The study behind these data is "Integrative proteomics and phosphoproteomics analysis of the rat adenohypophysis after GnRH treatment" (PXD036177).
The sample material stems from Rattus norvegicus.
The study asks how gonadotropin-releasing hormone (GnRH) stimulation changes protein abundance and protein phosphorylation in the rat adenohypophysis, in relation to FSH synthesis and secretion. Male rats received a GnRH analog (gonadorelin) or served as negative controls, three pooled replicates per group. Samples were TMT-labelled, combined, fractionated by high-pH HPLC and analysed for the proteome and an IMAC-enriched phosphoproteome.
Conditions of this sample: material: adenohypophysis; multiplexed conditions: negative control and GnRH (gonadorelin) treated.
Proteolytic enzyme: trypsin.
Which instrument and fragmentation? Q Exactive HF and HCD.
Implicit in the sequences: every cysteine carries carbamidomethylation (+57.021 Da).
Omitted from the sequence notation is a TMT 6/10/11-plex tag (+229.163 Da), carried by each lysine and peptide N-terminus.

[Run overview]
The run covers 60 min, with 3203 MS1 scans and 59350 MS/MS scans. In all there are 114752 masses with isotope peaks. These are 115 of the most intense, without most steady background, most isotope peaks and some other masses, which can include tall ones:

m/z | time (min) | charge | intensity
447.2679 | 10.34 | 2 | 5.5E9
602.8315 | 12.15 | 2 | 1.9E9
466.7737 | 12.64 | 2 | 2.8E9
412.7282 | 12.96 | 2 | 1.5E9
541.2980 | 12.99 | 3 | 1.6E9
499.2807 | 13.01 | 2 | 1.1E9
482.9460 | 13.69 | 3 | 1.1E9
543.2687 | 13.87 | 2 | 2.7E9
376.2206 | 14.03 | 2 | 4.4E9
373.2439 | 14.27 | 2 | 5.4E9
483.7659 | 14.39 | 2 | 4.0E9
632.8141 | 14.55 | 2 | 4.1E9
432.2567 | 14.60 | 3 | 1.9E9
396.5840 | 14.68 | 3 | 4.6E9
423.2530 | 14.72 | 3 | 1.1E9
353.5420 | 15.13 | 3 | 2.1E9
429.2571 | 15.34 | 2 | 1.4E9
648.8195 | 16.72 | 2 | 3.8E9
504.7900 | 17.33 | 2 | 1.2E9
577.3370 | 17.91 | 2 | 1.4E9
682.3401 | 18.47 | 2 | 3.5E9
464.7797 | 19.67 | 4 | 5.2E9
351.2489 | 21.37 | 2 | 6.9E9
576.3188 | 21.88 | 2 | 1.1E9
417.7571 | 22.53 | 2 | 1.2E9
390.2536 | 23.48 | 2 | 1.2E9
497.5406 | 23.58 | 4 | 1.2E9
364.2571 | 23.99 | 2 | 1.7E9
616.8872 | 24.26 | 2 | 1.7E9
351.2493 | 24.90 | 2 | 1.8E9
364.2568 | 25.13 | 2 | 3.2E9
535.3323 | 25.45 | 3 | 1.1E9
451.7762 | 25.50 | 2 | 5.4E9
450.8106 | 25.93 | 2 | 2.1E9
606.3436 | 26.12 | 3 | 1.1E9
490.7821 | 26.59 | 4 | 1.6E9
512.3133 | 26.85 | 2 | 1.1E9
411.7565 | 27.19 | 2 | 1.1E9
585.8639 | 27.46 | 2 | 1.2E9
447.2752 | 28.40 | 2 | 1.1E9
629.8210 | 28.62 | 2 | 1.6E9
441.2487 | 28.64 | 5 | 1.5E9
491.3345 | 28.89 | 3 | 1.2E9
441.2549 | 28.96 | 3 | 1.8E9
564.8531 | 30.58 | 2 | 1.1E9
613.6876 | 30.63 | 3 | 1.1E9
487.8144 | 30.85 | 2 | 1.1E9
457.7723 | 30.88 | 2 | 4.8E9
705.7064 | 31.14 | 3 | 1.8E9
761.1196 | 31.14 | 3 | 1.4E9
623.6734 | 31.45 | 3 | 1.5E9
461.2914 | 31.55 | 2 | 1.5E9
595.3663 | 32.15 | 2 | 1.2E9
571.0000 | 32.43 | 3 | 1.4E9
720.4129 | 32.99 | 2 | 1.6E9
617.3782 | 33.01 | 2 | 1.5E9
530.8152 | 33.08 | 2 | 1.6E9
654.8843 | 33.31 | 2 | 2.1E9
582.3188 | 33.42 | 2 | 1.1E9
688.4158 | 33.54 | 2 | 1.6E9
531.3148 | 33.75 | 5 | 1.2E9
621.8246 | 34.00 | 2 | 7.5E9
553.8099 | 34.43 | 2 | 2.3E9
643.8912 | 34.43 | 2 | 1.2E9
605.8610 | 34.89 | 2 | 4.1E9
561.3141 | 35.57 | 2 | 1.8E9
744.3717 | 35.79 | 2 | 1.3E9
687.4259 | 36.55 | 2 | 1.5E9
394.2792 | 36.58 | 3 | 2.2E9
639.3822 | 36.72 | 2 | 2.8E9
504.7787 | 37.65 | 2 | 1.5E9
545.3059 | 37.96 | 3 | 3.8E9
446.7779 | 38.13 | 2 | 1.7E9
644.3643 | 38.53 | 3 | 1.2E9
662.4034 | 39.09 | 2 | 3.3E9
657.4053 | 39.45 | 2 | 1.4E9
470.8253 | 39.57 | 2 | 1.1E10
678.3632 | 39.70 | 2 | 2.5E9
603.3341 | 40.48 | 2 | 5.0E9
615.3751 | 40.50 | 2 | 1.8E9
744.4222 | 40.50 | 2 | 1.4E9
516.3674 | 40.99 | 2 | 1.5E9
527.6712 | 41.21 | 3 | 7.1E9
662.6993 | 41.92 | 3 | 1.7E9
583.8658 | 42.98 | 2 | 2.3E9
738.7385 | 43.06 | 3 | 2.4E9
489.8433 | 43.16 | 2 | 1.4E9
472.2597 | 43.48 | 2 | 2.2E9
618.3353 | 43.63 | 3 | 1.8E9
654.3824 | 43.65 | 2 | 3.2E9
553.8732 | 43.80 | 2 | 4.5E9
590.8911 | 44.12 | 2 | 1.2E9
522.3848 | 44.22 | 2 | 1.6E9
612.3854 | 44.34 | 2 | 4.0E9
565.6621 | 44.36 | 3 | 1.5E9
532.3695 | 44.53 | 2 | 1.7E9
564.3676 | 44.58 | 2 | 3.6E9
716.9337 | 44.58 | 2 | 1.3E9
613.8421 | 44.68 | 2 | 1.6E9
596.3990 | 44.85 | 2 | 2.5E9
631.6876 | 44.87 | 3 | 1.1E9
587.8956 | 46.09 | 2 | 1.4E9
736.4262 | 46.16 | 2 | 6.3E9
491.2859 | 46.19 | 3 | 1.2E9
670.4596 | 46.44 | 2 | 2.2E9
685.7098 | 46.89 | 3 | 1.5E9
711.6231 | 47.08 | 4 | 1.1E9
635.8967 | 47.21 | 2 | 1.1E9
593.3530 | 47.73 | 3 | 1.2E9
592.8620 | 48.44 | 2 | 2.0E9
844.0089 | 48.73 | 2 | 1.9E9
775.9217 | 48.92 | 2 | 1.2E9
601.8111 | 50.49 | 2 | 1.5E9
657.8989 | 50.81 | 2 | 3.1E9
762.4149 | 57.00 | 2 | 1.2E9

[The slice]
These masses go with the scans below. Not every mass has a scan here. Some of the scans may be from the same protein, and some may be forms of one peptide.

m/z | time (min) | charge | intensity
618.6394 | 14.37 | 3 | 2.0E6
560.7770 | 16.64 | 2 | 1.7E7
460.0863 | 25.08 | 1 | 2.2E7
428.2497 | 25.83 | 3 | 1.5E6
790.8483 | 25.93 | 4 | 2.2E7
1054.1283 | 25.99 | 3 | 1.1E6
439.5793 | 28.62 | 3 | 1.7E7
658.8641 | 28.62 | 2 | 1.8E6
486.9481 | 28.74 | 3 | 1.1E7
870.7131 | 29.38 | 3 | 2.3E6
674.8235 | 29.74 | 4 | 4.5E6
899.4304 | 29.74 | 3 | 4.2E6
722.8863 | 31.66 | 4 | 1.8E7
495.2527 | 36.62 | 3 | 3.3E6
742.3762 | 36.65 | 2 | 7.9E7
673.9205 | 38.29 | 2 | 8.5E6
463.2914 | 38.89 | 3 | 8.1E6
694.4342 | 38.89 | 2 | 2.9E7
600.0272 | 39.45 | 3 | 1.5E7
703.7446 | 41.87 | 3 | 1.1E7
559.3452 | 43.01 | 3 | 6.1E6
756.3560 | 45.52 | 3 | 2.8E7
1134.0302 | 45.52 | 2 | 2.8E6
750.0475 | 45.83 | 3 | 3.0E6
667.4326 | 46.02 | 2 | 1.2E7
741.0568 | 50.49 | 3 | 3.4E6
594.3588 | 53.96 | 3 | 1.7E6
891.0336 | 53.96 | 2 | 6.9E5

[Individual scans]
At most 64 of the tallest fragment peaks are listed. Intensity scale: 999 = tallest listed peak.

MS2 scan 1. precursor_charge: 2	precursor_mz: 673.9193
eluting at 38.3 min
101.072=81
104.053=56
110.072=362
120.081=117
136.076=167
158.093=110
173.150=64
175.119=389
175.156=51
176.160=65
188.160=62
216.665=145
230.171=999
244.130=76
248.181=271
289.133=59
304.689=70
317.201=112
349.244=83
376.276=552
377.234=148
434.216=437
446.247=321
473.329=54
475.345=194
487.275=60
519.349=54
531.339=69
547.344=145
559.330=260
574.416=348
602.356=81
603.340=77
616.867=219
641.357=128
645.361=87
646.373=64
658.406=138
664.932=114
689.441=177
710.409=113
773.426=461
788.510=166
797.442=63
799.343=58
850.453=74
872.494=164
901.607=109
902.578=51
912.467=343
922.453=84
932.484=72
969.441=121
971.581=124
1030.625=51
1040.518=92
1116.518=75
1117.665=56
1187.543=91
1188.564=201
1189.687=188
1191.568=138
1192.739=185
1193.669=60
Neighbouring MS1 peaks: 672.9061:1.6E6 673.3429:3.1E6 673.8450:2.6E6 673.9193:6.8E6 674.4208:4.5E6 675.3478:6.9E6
Assigned peaks: [(376.276, "y1"), (475.345, "y2"), (574.416, "y3"), (689.441, "y4"), (788.510, "y5"), (317.201, "b1"), (446.247, "b2"), (559.330, "b3"), (658.406, "b4"), (773.426, "b5"), (872.494, "b6"), (531.339, "a3"), (230.171, "cleaved tag")]
Plausible peptides: {"SEIVDVVK": "99%"}
From: Phospholipid-transporting ATPase (Atp8a2, A0A8I5ZQP3)
Probably mixed in: FGLYSDQMR (2+), giving y1 175.119, y3 434.216, b3 547.344, b4 710.409, b5 797.442, y6 799.343, b6 912.467

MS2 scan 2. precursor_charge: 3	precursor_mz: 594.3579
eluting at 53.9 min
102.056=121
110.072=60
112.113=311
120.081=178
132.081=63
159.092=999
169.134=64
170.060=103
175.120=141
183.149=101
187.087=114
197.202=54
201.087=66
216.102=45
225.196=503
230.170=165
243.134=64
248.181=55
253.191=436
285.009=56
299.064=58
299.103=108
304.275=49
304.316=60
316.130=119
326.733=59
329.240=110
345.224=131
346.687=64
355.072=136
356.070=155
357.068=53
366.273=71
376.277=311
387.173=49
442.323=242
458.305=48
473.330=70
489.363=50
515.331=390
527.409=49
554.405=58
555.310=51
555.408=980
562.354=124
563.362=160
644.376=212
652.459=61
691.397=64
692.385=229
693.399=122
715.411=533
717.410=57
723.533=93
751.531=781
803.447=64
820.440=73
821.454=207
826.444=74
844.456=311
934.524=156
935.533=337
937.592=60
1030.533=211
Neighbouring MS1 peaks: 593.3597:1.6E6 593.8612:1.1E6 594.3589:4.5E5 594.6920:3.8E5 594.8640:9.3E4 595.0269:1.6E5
Assigned peaks: [(175.120, "y1"), (345.224, "y3"), (458.305, "y4"), (515.331, "y5"), (644.376, "y6"), (715.411, "y7"), (844.456, "y8"), (1030.533, "y9"), (329.240, "b1"), (442.323, "b2"), (555.408, "b3"), (652.459, "b4"), (751.531, "b5"), (826.444, "y8-H2O"), (527.409, "a3"), (723.533, "a5"), (201.087, "int EA"), (316.130, "int WE"), (102.056, "imm. E"), (159.092, "imm. W"), (230.170, "cleaved tag")]
Plausible peptides: {"VLLPVWEAEGLGLR": "99%"}
From: E3 ubiquitin-protein ligase HECTD3 (Hectd3, F1LVZ9)

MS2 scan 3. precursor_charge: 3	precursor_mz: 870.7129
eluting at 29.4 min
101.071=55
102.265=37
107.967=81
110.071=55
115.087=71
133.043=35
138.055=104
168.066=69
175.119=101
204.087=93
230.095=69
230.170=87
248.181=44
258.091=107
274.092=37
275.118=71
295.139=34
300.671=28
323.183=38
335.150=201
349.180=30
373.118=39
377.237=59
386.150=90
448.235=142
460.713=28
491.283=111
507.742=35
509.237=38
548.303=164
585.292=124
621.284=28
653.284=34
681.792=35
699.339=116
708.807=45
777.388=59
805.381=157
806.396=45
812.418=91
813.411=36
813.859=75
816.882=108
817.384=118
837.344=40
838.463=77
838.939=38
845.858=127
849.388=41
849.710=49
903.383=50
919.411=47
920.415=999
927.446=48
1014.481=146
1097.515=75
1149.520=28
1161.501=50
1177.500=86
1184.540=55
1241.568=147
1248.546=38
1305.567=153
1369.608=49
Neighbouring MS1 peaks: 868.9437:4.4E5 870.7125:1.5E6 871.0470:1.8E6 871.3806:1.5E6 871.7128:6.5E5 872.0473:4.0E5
Assigned peaks: [(175.119, "y1"), (335.150, "y2"), (448.235, "y3"), (585.292, "y4"), (699.339, "y5"), (812.418, "y6"), (927.446, "y7"), (1014.481, "y8"), (507.742, "y8²⁺"), (1161.501, "y9"), (1248.546, "y10"), (653.284, "y11²⁺"), (845.858, "y14²⁺"), (903.383, "y15²⁺"), (377.237, "b1"), (491.283, "b2"), (548.303, "b3"), (805.381, "b5"), (920.415, "b6"), (1177.500, "b8"), (1305.567, "b9"), (1097.515, "y9-CH4SO"), (1184.540, "y10-CH4SO"), (1241.568, "y11-CH4SO"), (621.284, "y11-CH4SO²⁺"), (708.807, "y12-NH3²⁺"), (813.859, "y14-CH4SO²⁺"), (837.344, "y14-NH3²⁺"), (777.388, "a5"), (230.095, "int PC-CO"), (258.091, "int PC"), (373.118, "int PCD"), (386.150, "int PCQ"), (101.071, "imm. Q"), (110.071, "imm. H"), (133.043, "imm. C(cam)"), (230.170, "cleaved tag")]
Plausible peptides: {"FNGPCDPCQGSM(+15.99)SDLNHICR": "99%"}
From: Agrin (Agrn, P25304)

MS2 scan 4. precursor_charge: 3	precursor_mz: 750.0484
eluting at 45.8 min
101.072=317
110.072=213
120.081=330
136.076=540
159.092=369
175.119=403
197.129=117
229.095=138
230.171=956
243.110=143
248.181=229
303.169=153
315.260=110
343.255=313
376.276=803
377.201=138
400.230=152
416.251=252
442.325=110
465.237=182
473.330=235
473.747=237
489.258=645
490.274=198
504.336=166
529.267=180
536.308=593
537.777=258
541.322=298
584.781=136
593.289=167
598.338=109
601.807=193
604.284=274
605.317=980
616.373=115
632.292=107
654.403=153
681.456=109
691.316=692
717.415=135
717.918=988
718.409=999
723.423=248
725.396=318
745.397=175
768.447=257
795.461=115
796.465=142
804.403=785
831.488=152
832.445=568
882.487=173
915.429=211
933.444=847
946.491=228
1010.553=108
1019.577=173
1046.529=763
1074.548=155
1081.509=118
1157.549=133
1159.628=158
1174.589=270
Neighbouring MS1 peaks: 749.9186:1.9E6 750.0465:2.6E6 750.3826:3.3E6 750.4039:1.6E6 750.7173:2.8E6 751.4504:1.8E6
Assigned peaks: [(175.119, "y1"), (489.258, "y3"), (604.284, "y4"), (691.316, "y5"), (804.403, "y6"), (933.444, "y7"), (1046.529, "y8"), (1174.589, "y9"), (605.317, "b3"), (832.445, "b5"), (946.491, "b6"), (1074.548, "b7"), (915.429, "y7-H2O"), (541.322, "b3-CH4SO"), (654.403, "b4-CH4SO"), (768.447, "b5-CH4SO"), (882.487, "b6-CH4SO"), (1010.553, "b7-CH4SO"), (229.095, "int NN"), (243.110, "int NQ"), (101.072, "imm. Q"), (159.092, "imm. W"), (230.171, "cleaved tag")]
Plausible peptides: {"M(+15.99)LDINNQQLELSDWQR": "99%"}
From: Agrin (Agrn, P25304)

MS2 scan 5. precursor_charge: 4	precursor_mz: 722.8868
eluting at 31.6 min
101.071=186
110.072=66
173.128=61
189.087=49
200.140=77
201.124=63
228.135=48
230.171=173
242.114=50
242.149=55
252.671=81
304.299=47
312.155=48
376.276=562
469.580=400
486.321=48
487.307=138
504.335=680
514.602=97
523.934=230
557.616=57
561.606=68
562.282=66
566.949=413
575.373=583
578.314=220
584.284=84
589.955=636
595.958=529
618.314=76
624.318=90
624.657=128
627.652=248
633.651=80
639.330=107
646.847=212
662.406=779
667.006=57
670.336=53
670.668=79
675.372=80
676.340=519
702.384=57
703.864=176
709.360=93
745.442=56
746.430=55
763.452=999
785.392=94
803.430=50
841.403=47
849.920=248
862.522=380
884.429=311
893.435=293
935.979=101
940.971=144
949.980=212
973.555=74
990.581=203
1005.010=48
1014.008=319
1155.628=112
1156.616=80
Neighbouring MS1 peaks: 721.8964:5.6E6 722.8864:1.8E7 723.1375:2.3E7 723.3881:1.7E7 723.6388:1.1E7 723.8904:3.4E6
Assigned peaks: [(376.276, "y1"), (504.335, "y2"), (252.671, "y2²⁺"), (575.373, "y3"), (662.406, "y4"), (763.452, "y5"), (862.522, "y6"), (990.581, "y7"), (1155.628, "b8"), (578.314, "b8²⁺"), (646.847, "b9²⁺"), (703.864, "b10²⁺"), (469.580, "b10³⁺"), (785.392, "b11²⁺"), (523.934, "b11³⁺"), (849.920, "b12²⁺"), (566.949, "b12³⁺"), (893.435, "b13²⁺"), (595.958, "b13³⁺"), (949.980, "b14²⁺"), (633.651, "b14³⁺"), (1014.008, "b15²⁺"), (676.340, "b15³⁺"), (709.360, "b16³⁺"), (486.321, "y2-H2O"), (487.307, "y2-NH3"), (745.442, "y5-H2O"), (746.430, "y5-NH3"), (973.555, "y7-NH3"), (841.403, "b12-NH3²⁺"), (884.429, "b13-H2O²⁺"), (940.971, "b14-H2O²⁺"), (1005.010, "b15-H2O²⁺"), (173.128, "int SI-CO"), (189.087, "int TS"), (200.140, "int QV-CO"), (201.124, "int SI"), (228.135, "int QV"), (242.149, "int IQ"), (101.071, "imm. Q"), (110.072, "imm. H"), (230.171, "cleaved tag")]
Plausible peptides: {"RIPEEVSDHNYESIQVTSAQK": "99%"}
From: Delta(3,5)-Delta(2,4)-dienoyl-CoA isomerase, mitochondrial (Ech1, Q62651)

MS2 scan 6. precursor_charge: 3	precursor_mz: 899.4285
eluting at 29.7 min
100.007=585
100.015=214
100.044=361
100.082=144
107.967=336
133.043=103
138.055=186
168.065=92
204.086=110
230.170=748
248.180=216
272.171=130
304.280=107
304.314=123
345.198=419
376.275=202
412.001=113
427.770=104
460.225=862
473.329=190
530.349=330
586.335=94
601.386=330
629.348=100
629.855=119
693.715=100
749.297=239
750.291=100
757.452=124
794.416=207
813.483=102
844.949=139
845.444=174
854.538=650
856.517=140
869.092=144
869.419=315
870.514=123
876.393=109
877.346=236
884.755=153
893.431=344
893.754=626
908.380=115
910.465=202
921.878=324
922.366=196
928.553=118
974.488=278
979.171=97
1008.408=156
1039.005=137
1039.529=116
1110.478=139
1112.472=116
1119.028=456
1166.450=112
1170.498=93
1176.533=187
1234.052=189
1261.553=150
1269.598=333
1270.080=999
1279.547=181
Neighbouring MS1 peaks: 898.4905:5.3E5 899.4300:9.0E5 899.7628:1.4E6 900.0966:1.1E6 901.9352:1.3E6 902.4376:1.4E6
Assigned peaks: [(376.275, "y1"), (473.329, "y2"), (530.349, "y3"), (601.386, "y4"), (854.538, "y7"), (427.770, "y7²⁺"), (629.348, "y10²⁺"), (794.416, "y13²⁺"), (844.949, "y14²⁺"), (910.465, "y15²⁺"), (974.488, "y16²⁺"), (1039.005, "y17²⁺"), (1119.028, "y18²⁺"), (1176.533, "y19²⁺"), (345.198, "b1"), (460.225, "b2"), (749.297, "b4"), (877.346, "b5"), (1008.408, "b6"), (1166.450, "b8"), (1279.547, "b9"), (921.878, "b13²⁺"), (1112.472, "b18²⁺"), (1261.553, "b9-H2O"), (893.431, "prec-H2O³⁺"), (893.754, "prec-NH3³⁺"), (133.043, "imm. C(cam)"), (230.170, "cleaved tag"), (629.855, "y10²⁺ iso1"), (845.444, "y14²⁺ iso1")]
Plausible peptides: {"DDCEQMTGLCSCRPGVAGPK": "99%"}
From: Agrin (Agrn, P25304)

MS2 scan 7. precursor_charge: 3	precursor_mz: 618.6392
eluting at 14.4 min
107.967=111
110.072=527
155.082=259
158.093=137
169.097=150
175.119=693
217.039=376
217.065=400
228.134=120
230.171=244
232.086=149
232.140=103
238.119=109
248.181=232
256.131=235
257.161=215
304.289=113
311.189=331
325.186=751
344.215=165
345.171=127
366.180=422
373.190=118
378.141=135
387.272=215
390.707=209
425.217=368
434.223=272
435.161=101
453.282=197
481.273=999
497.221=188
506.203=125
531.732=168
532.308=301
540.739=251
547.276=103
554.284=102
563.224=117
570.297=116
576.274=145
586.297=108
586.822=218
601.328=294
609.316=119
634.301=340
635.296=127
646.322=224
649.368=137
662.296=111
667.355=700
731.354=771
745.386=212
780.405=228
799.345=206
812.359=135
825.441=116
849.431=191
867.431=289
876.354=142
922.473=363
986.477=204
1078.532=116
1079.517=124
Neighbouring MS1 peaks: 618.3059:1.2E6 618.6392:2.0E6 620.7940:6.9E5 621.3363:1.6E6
Assigned peaks: [(175.119, "y1"), (232.140, "y2"), (634.301, "y6"), (731.354, "y7"), (366.180, "y7²⁺"), (986.477, "y10"), (344.215, "b1"), (481.273, "b2"), (649.368, "b4"), (325.186, "b4²⁺"), (780.405, "b5"), (390.707, "b5²⁺"), (867.431, "b6"), (434.223, "b6²⁺"), (158.093, "y1-NH3"), (667.355, "y7-CH4SO"), (922.473, "y10-CH4SO"), (849.431, "b6-H2O"), (425.217, "b6-H2O²⁺"), (453.282, "a2"), (155.082, "int PG"), (169.097, "int PA"), (238.119, "int PGT-H2O"), (256.131, "int PGT"), (110.072, "imm. H"), (230.171, "cleaved tag")]
Plausible peptides: {"NHPAMSPGTPGPTM(+15.99)GR via the M+1 peak": "55%", "NHPAMSPGTP(+15.99)GPTMGR via the M+1 peak": "20%", "NHPAMSPGTPGP(+15.99)TMGR via the M+1 peak": "20%"}
From: AT-rich interaction domain 1B (Arid1b, A0ABK0M6J6)

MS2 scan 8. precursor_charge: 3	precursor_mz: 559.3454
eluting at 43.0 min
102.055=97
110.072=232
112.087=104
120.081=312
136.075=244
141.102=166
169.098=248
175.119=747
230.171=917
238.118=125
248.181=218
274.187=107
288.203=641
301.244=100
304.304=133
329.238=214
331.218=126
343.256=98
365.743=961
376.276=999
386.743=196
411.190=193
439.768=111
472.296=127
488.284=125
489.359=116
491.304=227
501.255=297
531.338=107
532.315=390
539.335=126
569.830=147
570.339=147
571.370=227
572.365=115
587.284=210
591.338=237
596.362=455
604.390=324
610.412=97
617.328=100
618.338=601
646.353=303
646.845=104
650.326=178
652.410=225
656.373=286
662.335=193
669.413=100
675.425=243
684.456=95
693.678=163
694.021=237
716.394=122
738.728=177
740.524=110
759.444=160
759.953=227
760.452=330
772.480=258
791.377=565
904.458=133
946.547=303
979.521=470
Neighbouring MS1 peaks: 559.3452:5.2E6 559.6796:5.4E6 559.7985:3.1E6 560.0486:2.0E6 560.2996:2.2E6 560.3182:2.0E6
Assigned peaks: [(175.119, "y1"), (365.743, "y4²⁺"), (472.296, "b2"), (571.370, "b3"), (684.456, "b4"), (946.547, "b6"), (652.410, "b7²⁺"), (488.284, "y6-NH3²⁺"), (331.218, "a1"), (102.055, "imm. E"), (112.087, "imm. R-NH3"), (120.081, "imm. F"), (230.171, "cleaved tag")]
Plausible peptides: {"ELVLFDKPTR": "35%", "EIVLFDKPTR": "35%", "LEVVPGLHASRLR": "10%"}
From: Divergent protein kinase domain 1B (Dipk1b, Q5FVL3), if the peptide is right

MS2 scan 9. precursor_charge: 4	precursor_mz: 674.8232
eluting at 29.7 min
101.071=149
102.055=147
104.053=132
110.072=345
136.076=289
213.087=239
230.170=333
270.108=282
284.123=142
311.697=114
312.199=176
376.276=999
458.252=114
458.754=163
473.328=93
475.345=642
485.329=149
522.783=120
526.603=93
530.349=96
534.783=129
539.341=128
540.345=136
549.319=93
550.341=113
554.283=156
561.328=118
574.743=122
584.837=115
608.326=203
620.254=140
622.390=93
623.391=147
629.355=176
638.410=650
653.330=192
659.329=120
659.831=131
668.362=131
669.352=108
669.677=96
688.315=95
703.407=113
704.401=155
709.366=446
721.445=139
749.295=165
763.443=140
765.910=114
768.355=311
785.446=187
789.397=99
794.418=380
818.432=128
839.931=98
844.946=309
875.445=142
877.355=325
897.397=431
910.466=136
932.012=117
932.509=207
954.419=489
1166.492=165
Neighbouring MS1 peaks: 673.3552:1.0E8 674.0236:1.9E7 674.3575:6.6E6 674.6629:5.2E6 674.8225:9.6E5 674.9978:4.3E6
The same neutral mass as scan 6, in a different charge state and at about the same time. The peaks in common include scan 6's b5, y1, y2, y3, y10²⁺, y13²⁺, y14²⁺ and y15²⁺.
Assigned peaks: [(376.276, "y1"), (473.328, "y2"), (530.349, "y3"), (629.355, "y10²⁺"), (709.366, "y11²⁺"), (765.910, "y12²⁺"), (794.418, "y13²⁺"), (844.946, "y14²⁺"), (910.466, "y15²⁺"), (620.254, "b3"), (749.295, "b4"), (877.355, "b5"), (101.071, "imm. Q"), (102.055, "imm. E"), (104.053, "imm. M"), (230.170, "cleaved tag")]
Plausible peptides: {"DDCEQMTGLCSCRPGVAGPK": "99%"}
From: Agrin (Agrn, P25304)
Probably mixed in: TYGGCEGPDAM(+15.99)YVK (3+), giving y2 475.345, b4 608.326, y3 638.410, b5 768.355, y4 785.446, b6 897.397, b7 954.419, b9 1166.492

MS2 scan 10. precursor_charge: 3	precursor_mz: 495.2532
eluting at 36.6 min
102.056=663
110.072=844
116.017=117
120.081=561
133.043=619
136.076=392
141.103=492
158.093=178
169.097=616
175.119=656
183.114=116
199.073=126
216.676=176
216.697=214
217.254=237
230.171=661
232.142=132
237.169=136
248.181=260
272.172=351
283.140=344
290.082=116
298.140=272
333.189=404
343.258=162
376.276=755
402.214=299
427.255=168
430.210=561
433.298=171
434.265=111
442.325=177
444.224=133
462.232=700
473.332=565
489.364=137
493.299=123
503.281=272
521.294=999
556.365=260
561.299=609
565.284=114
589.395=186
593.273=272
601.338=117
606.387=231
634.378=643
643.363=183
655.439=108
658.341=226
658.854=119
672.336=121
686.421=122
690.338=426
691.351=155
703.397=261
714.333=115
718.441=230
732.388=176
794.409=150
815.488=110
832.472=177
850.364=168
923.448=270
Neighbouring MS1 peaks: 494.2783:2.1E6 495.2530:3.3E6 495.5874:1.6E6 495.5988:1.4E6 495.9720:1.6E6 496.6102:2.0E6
Assigned peaks: [(175.119, "y1"), (232.142, "y2"), (333.189, "y3"), (462.232, "y4"), (561.299, "y5"), (690.338, "y6"), (434.265, "b2"), (521.294, "b3"), (634.378, "b4"), (794.409, "b5"), (923.448, "b6"), (158.093, "y1-NH3"), (444.224, "y4-H2O"), (672.336, "y6-H2O"), (503.281, "b3-H2O"), (493.299, "a3"), (606.387, "a4"), (102.056, "imm. E"), (120.081, "imm. F"), (133.043, "imm. C(cam)"), (230.171, "cleaved tag")]
Plausible peptides: {"FGSLCEVETGR": "99%"}
From: Agrin (Agrn, P25304)

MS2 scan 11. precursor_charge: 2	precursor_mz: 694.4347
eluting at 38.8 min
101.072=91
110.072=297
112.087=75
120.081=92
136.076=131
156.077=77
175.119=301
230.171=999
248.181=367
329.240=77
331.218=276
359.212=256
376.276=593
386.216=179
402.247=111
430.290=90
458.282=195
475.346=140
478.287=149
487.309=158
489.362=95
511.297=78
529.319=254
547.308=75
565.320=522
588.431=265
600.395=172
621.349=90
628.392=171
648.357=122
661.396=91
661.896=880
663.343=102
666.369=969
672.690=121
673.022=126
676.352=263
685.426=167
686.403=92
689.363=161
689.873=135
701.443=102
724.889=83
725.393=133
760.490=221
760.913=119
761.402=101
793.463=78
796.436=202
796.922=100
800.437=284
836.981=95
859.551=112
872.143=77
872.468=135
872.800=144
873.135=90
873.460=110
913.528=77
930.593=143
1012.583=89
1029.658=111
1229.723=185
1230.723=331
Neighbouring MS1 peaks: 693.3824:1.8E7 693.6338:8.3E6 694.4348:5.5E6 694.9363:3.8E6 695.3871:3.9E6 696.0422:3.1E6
Assigned peaks: [(376.276, "y1"), (475.346, "y2"), (588.431, "y3"), (760.490, "y5"), (859.551, "y6"), (930.593, "y7"), (1029.658, "y8"), (359.212, "b1"), (458.282, "b2"), (529.319, "b3"), (628.392, "b4"), (800.437, "b6"), (913.528, "b7"), (1012.583, "b8"), (331.218, "a1"), (430.290, "a2"), (600.395, "a4"), (685.426, "prec-H2O²⁺"), (230.171, "cleaved tag")]
Plausible peptides: {"EVAVGDIVK": "99%"}
From: Phospholipid-transporting ATPase (Atp8a2, A0A8I5ZQP3)

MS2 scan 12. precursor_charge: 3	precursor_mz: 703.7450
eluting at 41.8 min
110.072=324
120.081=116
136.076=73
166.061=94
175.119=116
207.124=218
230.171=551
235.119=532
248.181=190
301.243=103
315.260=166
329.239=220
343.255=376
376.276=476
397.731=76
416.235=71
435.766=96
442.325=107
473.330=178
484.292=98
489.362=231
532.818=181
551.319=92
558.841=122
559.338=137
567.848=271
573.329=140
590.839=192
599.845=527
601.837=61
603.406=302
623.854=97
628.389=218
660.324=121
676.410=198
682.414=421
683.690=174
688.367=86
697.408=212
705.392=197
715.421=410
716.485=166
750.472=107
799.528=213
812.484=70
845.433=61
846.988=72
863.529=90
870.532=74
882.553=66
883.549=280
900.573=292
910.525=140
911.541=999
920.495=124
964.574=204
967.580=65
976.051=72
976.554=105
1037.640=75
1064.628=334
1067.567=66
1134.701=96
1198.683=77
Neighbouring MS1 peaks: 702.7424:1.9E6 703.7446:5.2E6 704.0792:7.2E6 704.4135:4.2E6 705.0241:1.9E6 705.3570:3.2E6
Assigned peaks: [(376.276, "y1"), (489.362, "y2"), (603.406, "y3"), (716.485, "y4"), (863.529, "y5"), (964.574, "y6"), (551.319, "y7²⁺"), (1198.683, "y8"), (599.845, "y8²⁺"), (329.239, "b1"), (442.325, "b2"), (628.389, "b4"), (715.421, "b5"), (911.541, "b7"), (573.329, "b9²⁺"), (623.854, "b10²⁺"), (799.528, "y5-CH4SO"), (900.573, "y6-CH4SO"), (1037.640, "y7-CH4SO"), (567.848, "y8-CH4SO²⁺"), (590.839, "y8-H2O²⁺"), (697.408, "b5-H2O"), (688.367, "b11-H2O²⁺"), (301.243, "a1"), (883.549, "a7"), (682.414, "prec-CH4SO³⁺"), (207.124, "int PH-CO"), (235.119, "int PH"), (110.072, "imm. H"), (230.171, "cleaved tag")]
Plausible peptides: {"VLGESPVPHTM(+15.99)LNLK": "99%"}
From: a variant or close relative of Agrin (Agrn, P25304)

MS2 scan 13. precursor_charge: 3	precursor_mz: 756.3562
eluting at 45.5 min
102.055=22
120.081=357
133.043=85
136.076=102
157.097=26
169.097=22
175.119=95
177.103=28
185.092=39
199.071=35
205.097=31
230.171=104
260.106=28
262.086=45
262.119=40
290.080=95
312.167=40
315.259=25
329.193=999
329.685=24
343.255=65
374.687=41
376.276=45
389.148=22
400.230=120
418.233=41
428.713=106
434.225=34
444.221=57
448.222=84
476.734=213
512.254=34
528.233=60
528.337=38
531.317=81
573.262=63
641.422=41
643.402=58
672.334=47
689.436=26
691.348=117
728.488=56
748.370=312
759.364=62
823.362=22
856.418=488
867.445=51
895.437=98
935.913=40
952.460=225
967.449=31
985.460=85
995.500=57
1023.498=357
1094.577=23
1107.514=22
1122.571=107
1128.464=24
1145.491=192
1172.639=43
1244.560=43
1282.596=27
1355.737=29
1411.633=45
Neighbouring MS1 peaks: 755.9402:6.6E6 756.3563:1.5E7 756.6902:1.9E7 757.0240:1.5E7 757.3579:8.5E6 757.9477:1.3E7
Assigned peaks: [(175.119, "y1"), (329.193, "y3"), (444.221, "y4"), (573.262, "y5"), (672.334, "y6"), (759.364, "y7"), (856.418, "y8"), (428.713, "y8²⁺"), (985.460, "y9"), (1145.491, "y10"), (1244.560, "y11"), (418.233, "b2"), (531.317, "b3"), (691.348, "b4"), (748.370, "b5"), (895.437, "b6"), (952.460, "b7"), (1023.498, "b8"), (1122.571, "b9"), (1282.596, "b10"), (1411.633, "b11"), (312.167, "y3-NH3"), (967.449, "y9-H2O"), (1128.464, "y10-NH3"), (867.445, "a6"), (995.500, "a8"), (1094.577, "a9"), (157.097, "int PS-CO"), (177.103, "int GF-CO"), (185.092, "int PS"), (205.097, "int GF"), (260.106, "int VC"), (262.086, "int CE-CO"), (262.119, "int GFG"), (290.080, "int CE"), (389.148, "int VCE"), (528.233, "int PSVED"), (102.055, "imm. E"), (120.081, "imm. F"), (133.043, "imm. C(cam)"), (230.171, "cleaved tag")]
Plausible peptides: {"GMLCGFGAVCEPSVEDPGR": "99%"}
From: Agrin (Agrn, P25304)
Probably mixed in: AVQLYQQTANVFENEER (3+), giving b3 528.337, b4 641.422, y6 823.362, y9 1107.514

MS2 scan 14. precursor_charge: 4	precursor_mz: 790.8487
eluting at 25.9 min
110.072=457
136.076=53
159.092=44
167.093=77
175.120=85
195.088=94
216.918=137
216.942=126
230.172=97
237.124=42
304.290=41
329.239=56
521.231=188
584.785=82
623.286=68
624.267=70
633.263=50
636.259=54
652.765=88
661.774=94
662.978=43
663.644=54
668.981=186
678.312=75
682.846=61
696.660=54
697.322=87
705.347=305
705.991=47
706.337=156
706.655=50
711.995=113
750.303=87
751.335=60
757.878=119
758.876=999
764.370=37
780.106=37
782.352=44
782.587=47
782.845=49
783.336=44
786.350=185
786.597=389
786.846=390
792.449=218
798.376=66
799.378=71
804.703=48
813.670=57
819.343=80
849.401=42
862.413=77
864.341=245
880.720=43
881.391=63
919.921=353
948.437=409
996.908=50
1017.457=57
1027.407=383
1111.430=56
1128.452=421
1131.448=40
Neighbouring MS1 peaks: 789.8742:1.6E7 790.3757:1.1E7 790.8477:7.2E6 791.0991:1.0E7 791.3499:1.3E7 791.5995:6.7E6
Assigned peaks: [(175.120, "y1"), (521.231, "y3"), (636.259, "y4"), (750.303, "y5"), (864.341, "y6"), (1027.407, "y7"), (1128.452, "y8"), (633.263, "y9²⁺"), (661.774, "y10²⁺"), (996.908, "y16²⁺"), (819.343, "y20³⁺"), (329.239, "b1"), (705.347, "b4"), (849.401, "b6"), (584.785, "b8²⁺"), (682.846, "b10²⁺"), (798.376, "b12²⁺"), (862.413, "b13²⁺"), (919.921, "b14²⁺"), (948.437, "b15²⁺"), (678.312, "b16³⁺"), (711.995, "b17³⁺"), (880.720, "b21³⁺"), (1111.430, "y8-NH3"), (652.765, "y10-H2O²⁺"), (786.350, "prec-H2O⁴⁺"), (786.597, "prec-NH3⁴⁺"), (167.093, "int GH-CO"), (195.088, "int GH"), (110.072, "imm. H"), (136.076, "imm. Y"), (159.092, "imm. W"), (230.172, "cleaved tag"), (786.846, "prec-NH3⁴⁺ iso1")]
Plausible peptides: {"VTCDGSYRPVCAQDGHTYNNDCWR": "99%"}
From: Agrin (Agrn, P25304)

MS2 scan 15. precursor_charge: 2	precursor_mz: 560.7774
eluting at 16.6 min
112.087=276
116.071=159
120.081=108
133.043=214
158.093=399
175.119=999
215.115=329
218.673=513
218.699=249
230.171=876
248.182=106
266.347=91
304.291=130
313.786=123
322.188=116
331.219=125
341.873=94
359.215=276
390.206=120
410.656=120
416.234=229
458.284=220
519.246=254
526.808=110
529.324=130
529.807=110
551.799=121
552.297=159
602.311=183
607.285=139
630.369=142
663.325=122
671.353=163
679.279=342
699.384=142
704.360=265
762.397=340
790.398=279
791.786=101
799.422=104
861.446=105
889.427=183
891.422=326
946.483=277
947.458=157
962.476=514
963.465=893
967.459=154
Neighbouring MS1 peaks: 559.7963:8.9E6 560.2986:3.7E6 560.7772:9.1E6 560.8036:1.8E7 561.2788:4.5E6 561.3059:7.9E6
Assigned peaks: [(175.119, "y1"), (602.311, "y5"), (390.206, "b1"), (519.246, "b2"), (679.279, "b3"), (889.427, "b5"), (158.093, "y1-NH3"), (215.115, "y2-NH3"), (112.087, "imm. R-NH3"), (133.043, "imm. C(cam)"), (230.171, "cleaved tag")]
Plausible peptides: {"CECPLGR": "95%"}
From: Agrin (Agrn, P25304)

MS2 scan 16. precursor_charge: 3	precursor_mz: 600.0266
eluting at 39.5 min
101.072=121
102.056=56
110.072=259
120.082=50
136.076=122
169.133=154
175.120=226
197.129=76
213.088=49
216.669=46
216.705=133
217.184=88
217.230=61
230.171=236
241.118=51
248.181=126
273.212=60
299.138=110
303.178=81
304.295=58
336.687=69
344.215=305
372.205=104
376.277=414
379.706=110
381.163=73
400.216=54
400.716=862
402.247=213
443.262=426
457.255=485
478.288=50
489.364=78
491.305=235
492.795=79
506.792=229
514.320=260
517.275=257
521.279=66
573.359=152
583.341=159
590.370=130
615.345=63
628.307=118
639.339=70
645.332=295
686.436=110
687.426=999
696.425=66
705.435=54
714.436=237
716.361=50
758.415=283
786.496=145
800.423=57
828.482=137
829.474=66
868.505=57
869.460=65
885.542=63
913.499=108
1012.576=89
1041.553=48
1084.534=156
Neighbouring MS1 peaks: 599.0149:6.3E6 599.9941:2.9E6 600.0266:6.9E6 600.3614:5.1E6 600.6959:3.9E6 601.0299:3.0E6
Assigned peaks: [(376.277, "y1"), (491.305, "y2"), (590.370, "y3"), (687.426, "y4"), (344.215, "y4²⁺"), (786.496, "y5"), (478.288, "b2"), (615.345, "b3"), (336.687, "b4²⁺"), (372.205, "b5²⁺"), (800.423, "b6"), (400.716, "b6²⁺"), (913.499, "b7"), (457.255, "b7²⁺"), (1012.576, "b8"), (506.792, "b8²⁺"), (169.133, "int VP-CO"), (197.129, "int VP"), (110.072, "imm. H"), (120.082, "imm. F"), (230.171, "cleaved tag")]
Plausible peptides: {"TFHGAGLVVPVDK": "99%"}
From: Histone PARylation factor 1 (Hpf1, A0A8I6AFC5)

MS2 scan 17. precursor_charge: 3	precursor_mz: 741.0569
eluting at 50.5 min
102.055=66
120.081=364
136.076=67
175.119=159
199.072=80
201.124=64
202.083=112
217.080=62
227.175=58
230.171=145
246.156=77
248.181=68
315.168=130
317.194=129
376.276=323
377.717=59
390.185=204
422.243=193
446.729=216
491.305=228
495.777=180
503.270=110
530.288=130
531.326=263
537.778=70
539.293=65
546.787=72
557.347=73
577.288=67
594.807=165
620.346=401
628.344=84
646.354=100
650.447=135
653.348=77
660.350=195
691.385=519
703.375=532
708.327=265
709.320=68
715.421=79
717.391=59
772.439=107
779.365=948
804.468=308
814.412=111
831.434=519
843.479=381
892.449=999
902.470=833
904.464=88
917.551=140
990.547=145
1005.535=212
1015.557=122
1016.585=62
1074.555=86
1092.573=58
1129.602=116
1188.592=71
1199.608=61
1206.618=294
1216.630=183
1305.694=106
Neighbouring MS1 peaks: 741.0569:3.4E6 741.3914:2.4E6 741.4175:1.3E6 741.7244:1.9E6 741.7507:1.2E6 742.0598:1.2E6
Assigned peaks: [(175.119, "y1"), (246.156, "y2"), (317.194, "y3"), (531.326, "y5"), (646.354, "y6"), (703.375, "y7"), (831.434, "y8"), (902.470, "y9"), (1015.557, "y10"), (1129.602, "y11"), (1216.630, "y12"), (577.288, "b3"), (708.327, "b4"), (779.365, "b5"), (892.449, "b6"), (1005.535, "b7"), (1092.573, "b8"), (1206.618, "b9"), (628.344, "y6-H2O"), (315.168, "y6-NH3²⁺"), (814.412, "y8-NH3"), (1199.608, "y12-NH3"), (1074.555, "b8-H2O"), (1188.592, "b9-H2O"), (201.124, "int LS"), (202.083, "int SN"), (227.175, "int LL"), (102.055, "imm. E"), (230.171, "cleaved tag")]
Plausible peptides: {"EMSMALLSNLAQGDTLAAR": "99%"}
From: AT-rich interaction domain 1B (Arid1b, A0ABK0M6J6)
Probably mixed in: DVLGTGAFSEVILAEDK (3+), giving y1 376.276, y2 491.305, b3 557.347, y3 620.346, y4 691.385, b5 715.421, b6 772.439, y5 804.468, b7 843.479, y6 917.551, b8 990.547, b11 1305.694

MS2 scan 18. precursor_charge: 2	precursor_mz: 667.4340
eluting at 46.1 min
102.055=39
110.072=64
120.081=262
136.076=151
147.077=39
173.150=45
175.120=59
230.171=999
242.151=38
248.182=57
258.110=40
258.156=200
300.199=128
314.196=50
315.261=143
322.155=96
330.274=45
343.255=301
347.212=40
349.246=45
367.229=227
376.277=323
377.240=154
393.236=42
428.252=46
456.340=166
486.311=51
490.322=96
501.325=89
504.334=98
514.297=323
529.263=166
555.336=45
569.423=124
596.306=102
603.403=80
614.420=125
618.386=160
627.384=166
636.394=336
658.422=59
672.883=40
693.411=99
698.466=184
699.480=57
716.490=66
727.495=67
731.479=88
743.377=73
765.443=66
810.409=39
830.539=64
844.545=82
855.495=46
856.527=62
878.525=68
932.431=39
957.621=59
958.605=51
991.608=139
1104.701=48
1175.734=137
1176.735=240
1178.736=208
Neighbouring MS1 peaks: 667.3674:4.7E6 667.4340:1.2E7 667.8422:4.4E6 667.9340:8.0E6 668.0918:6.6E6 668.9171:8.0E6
Assigned peaks: [(376.277, "y1"), (504.334, "y2"), (603.403, "y3"), (716.490, "y4"), (844.545, "y5"), (957.621, "y6"), (377.240, "b1"), (490.322, "b2"), (618.386, "b3"), (731.479, "b4"), (830.539, "b5"), (958.605, "b6"), (349.246, "a1"), (658.422, "prec-H2O²⁺"), (120.081, "imm. F"), (230.171, "cleaved tag")]
Plausible peptides: {"FIQLVQK": "90%"}
From: E3 ubiquitin-protein ligase HECTD3 (Hectd3, F1LVZ9)

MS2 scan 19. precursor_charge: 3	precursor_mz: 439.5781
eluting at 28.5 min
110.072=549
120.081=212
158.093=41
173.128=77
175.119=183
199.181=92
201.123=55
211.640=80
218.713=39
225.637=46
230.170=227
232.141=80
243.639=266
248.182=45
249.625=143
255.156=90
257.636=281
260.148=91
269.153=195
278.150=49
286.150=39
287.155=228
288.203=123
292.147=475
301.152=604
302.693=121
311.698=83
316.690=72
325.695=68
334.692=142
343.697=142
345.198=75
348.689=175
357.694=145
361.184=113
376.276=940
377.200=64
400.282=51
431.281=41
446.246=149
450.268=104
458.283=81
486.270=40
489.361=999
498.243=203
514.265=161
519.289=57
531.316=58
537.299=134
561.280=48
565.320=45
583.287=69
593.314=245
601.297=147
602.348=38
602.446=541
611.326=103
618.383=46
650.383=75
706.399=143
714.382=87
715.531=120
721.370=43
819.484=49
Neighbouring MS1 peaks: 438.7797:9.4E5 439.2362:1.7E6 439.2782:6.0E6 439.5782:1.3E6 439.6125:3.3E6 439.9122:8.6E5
Assigned peaks: [(175.119, "y1"), (232.141, "y2"), (361.184, "y3"), (498.243, "y4"), (249.625, "y4²⁺"), (611.326, "y5"), (446.246, "b2"), (593.314, "b3"), (706.399, "b4"), (819.484, "b5"), (158.093, "y1-NH3"), (565.320, "a3"), (110.072, "imm. H"), (120.081, "imm. F"), (230.170, "cleaved tag")]
Plausible peptides: {"SEFLLHEGR": "99%"}
From: AT-rich interaction domain 1B (Arid1b, A0ABK0M6J6)
Probably mixed in: M(+15.99)HSLLIK (3+), giving y1 376.276, y2 489.361, b2 514.265, b3 601.297, y3 602.446, b4 714.382, y4 715.531

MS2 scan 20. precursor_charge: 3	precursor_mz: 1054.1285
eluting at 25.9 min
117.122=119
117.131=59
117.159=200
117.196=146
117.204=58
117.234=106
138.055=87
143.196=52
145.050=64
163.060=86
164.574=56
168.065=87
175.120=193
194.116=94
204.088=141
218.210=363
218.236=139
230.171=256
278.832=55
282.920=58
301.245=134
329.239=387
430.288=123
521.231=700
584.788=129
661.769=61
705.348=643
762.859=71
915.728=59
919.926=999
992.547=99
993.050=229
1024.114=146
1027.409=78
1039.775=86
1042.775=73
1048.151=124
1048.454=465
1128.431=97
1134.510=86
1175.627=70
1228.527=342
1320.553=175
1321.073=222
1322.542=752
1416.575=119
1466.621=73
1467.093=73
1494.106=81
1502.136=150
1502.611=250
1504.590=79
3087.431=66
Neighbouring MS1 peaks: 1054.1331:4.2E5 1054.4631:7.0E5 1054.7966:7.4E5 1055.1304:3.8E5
The same neutral mass as scan 14, in a different charge state and at about the same time. Recurring here: scan 14's b1, b4, b8²⁺, b14²⁺, y1, y3, y7 and y10²⁺.
Assigned peaks: [(175.120, "y1"), (521.231, "y3"), (1027.409, "y7"), (1322.542, "y10"), (661.769, "y10²⁺"), (1228.527, "y20²⁺"), (1416.575, "y23²⁺"), (329.239, "b1"), (430.288, "b2"), (705.348, "b4"), (584.788, "b8²⁺"), (762.859, "b11²⁺"), (919.926, "b14²⁺"), (301.245, "a1"), (1048.454, "prec-NH3³⁺"), (230.171, "cleaved tag")]
Plausible peptides: {"VTCDGSYRPVCAQDGHTYNNDCWR": "90%"}
From: Agrin (Agrn, P25304)

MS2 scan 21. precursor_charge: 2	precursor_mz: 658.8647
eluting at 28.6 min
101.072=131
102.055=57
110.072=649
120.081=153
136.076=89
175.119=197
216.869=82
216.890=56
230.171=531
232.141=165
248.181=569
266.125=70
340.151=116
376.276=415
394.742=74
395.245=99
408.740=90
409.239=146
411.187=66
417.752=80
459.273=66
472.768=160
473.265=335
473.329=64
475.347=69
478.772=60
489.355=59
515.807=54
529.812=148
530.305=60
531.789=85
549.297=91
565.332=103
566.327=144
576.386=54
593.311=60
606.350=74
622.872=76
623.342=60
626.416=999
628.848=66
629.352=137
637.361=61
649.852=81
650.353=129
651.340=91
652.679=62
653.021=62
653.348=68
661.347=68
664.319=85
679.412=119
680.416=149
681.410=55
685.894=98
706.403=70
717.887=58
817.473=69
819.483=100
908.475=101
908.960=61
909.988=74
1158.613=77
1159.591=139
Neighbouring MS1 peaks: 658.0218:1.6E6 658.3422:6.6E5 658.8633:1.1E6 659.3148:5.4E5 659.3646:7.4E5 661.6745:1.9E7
The same neutral mass as scan 19, at another charge and at about the same time. Shared peaks include scan 19's b3, b4, b5, y1 and y2.
Assigned peaks: [(175.119, "y1"), (232.141, "y2"), (593.311, "b3"), (706.403, "b4"), (819.483, "b5"), (478.772, "b6²⁺"), (649.852, "prec-H2O²⁺"), (650.353, "prec-NH3²⁺"), (102.055, "imm. E"), (110.072, "imm. H"), (120.081, "imm. F"), (230.171, "cleaved tag")]
Plausible peptides: {"SEFLLHEGR": "99%"}
From: AT-rich interaction domain 1B (Arid1b, A0ABK0M6J6)

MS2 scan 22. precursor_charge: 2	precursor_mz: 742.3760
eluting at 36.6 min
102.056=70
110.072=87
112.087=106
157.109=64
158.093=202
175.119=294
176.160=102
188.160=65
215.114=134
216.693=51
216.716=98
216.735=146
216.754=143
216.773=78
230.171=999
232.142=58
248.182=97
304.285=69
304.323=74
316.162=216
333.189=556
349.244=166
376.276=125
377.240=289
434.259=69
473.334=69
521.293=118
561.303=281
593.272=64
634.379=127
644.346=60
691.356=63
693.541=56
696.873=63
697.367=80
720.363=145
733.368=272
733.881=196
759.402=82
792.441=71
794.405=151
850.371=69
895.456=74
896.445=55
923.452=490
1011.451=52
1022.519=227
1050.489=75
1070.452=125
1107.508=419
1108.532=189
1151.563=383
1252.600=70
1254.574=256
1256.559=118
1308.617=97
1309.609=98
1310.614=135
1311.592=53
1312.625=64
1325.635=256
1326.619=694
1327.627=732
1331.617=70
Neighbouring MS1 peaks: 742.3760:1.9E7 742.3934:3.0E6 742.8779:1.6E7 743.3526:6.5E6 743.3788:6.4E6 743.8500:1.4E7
The same neutral mass as scan 10, at another charge and at about the same time. Recurring here: scan 10's b3, b4, b5, b6, y1, y2, y3 and y5.
Assigned peaks: [(175.119, "y1"), (232.142, "y2"), (333.189, "y3"), (561.303, "y5"), (850.371, "y7"), (1050.489, "y9"), (1107.508, "y10"), (377.240, "b1"), (434.259, "b2"), (521.293, "b3"), (634.379, "b4"), (794.405, "b5"), (923.452, "b6"), (1022.519, "b7"), (1151.563, "b8"), (1252.600, "b9"), (1309.609, "b10"), (157.109, "y1-H2O"), (158.093, "y1-NH3"), (215.114, "y2-NH3"), (316.162, "y3-NH3"), (349.244, "a1"), (895.456, "a6"), (733.368, "prec-H2O²⁺"), (102.056, "imm. E"), (112.087, "imm. R-NH3"), (230.171, "cleaved tag"), (1310.614, "b10 iso1")]
Plausible peptides: {"FGSLCEVETGR": "99%"}
From: Agrin (Agrn, P25304)

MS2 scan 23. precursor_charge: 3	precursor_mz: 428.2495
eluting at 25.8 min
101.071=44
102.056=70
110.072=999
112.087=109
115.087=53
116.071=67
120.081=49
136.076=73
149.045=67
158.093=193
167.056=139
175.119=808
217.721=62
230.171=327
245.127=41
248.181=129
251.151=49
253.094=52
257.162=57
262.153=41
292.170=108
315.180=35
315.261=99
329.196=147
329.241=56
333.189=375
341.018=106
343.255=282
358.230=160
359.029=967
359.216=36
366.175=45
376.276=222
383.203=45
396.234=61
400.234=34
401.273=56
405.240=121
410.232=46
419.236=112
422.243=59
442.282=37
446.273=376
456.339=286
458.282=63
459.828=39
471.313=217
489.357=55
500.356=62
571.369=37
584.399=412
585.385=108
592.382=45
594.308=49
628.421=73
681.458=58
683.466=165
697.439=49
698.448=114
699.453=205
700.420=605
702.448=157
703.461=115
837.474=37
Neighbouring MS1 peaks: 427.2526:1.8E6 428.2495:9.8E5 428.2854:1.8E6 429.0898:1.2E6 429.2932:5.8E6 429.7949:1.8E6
Assigned peaks: [(175.119, "y1"), (262.153, "y2"), (333.189, "y3"), (446.273, "y4"), (292.170, "y5²⁺"), (343.255, "b1"), (456.339, "b2"), (585.385, "b3"), (837.474, "b5"), (419.236, "b5²⁺"), (158.093, "y1-NH3"), (245.127, "y2-NH3"), (315.180, "y3-H2O"), (410.232, "b5-H2O²⁺"), (315.261, "a1"), (422.243, "prec-H2O³⁺"), (251.151, "int HL"), (253.094, "int DH"), (366.175, "int DHL"), (102.056, "imm. E"), (110.072, "imm. H"), (112.087, "imm. R-NH3"), (230.171, "cleaved tag")]
Plausible peptides: {"IIEDHLASR": "99%"}
From: Histone PARylation factor 1 (Hpf1, A0A8I6AFC5)

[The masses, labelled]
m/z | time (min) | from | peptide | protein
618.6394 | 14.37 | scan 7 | NHPAMSPGTPGPTM(+15.99)GR via the M+1 peak (site uncertain) | Arid1b
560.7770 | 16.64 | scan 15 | CECPLGR | Agrn
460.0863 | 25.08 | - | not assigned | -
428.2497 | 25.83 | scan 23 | IIEDHLASR | Hpf1
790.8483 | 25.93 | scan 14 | VTCDGSYRPVCAQDGHTYNNDCWR | Agrn
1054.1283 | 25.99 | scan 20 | VTCDGSYRPVCAQDGHTYNNDCWR | Agrn
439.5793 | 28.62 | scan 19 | SEFLLHEGR | Arid1b
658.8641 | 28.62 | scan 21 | SEFLLHEGR | Arid1b
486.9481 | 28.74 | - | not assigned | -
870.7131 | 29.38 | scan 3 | FNGPCDPCQGSM(+15.99)SDLNHICR | Agrn
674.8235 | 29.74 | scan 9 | DDCEQMTGLCSCRPGVAGPK | Agrn
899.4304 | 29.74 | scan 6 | DDCEQMTGLCSCRPGVAGPK | Agrn
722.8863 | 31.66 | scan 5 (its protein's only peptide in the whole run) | RIPEEVSDHNYESIQVTSAQK | Ech1 (rests on one peptide)
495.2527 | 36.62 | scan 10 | FGSLCEVETGR | Agrn
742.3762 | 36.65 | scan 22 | FGSLCEVETGR | Agrn
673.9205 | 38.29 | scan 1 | SEIVDVVK | Atp8a2
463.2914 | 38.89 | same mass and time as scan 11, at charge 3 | EVAVGDIVK | Atp8a2
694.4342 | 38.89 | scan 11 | EVAVGDIVK | Atp8a2
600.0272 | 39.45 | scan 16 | TFHGAGLVVPVDK | Hpf1
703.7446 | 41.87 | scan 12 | VLGESPVPHTM(+15.99)LNLK | a variant or close relative of Agrn
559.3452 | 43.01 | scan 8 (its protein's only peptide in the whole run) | ELVLFDKPTR (only a guess) | Dipk1b, if the peptide is right (rests on one peptide)
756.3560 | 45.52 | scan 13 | GMLCGFGAVCEPSVEDPGR | Agrn
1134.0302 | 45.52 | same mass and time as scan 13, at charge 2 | GMLCGFGAVCEPSVEDPGR | Agrn
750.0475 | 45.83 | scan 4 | M(+15.99)LDINNQQLELSDWQR | Agrn
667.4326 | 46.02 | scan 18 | FIQLVQK | Hectd3
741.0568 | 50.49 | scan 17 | EMSMALLSNLAQGDTLAAR | Arid1b
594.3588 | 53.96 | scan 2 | VLLPVWEAEGLGLR | Hectd3
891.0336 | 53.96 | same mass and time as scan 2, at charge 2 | VLLPVWEAEGLGLR | Hectd3

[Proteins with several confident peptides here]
- Scans 1 and 11: 2 peptides of Phospholipid-transporting ATPase (Atp8a2, A0A8I5ZQP3). These scans cover residues 169-177 and 802-809 of its 1188 residues.
- Scans 2 and 18: 2 peptides of E3 ubiquitin-protein ligase HECTD3 (Hectd3, F1LVZ9). These scans cover residues 61-74 and 699-705 of its 861 residues.
- Scans 3, 4, 6, 9, 10, 12, 13, 14, 15, 20 and 22: 8 peptides of Agrin (Agrn, P25304) or of its close relatives.
- Scans 7, 17, 19 and 21: 3 peptides of AT-rich interaction domain 1B (Arid1b, A0ABK0M6J6). These scans cover residues 573-588, 2255-2273 and 2339-2347 of its 2375 residues.
- Scans 16 and 23: 2 peptides of Histone PARylation factor 1 (Hpf1, A0A8I6AFC5). These scans cover residues 221-233 and 328-336 of its 389 residues.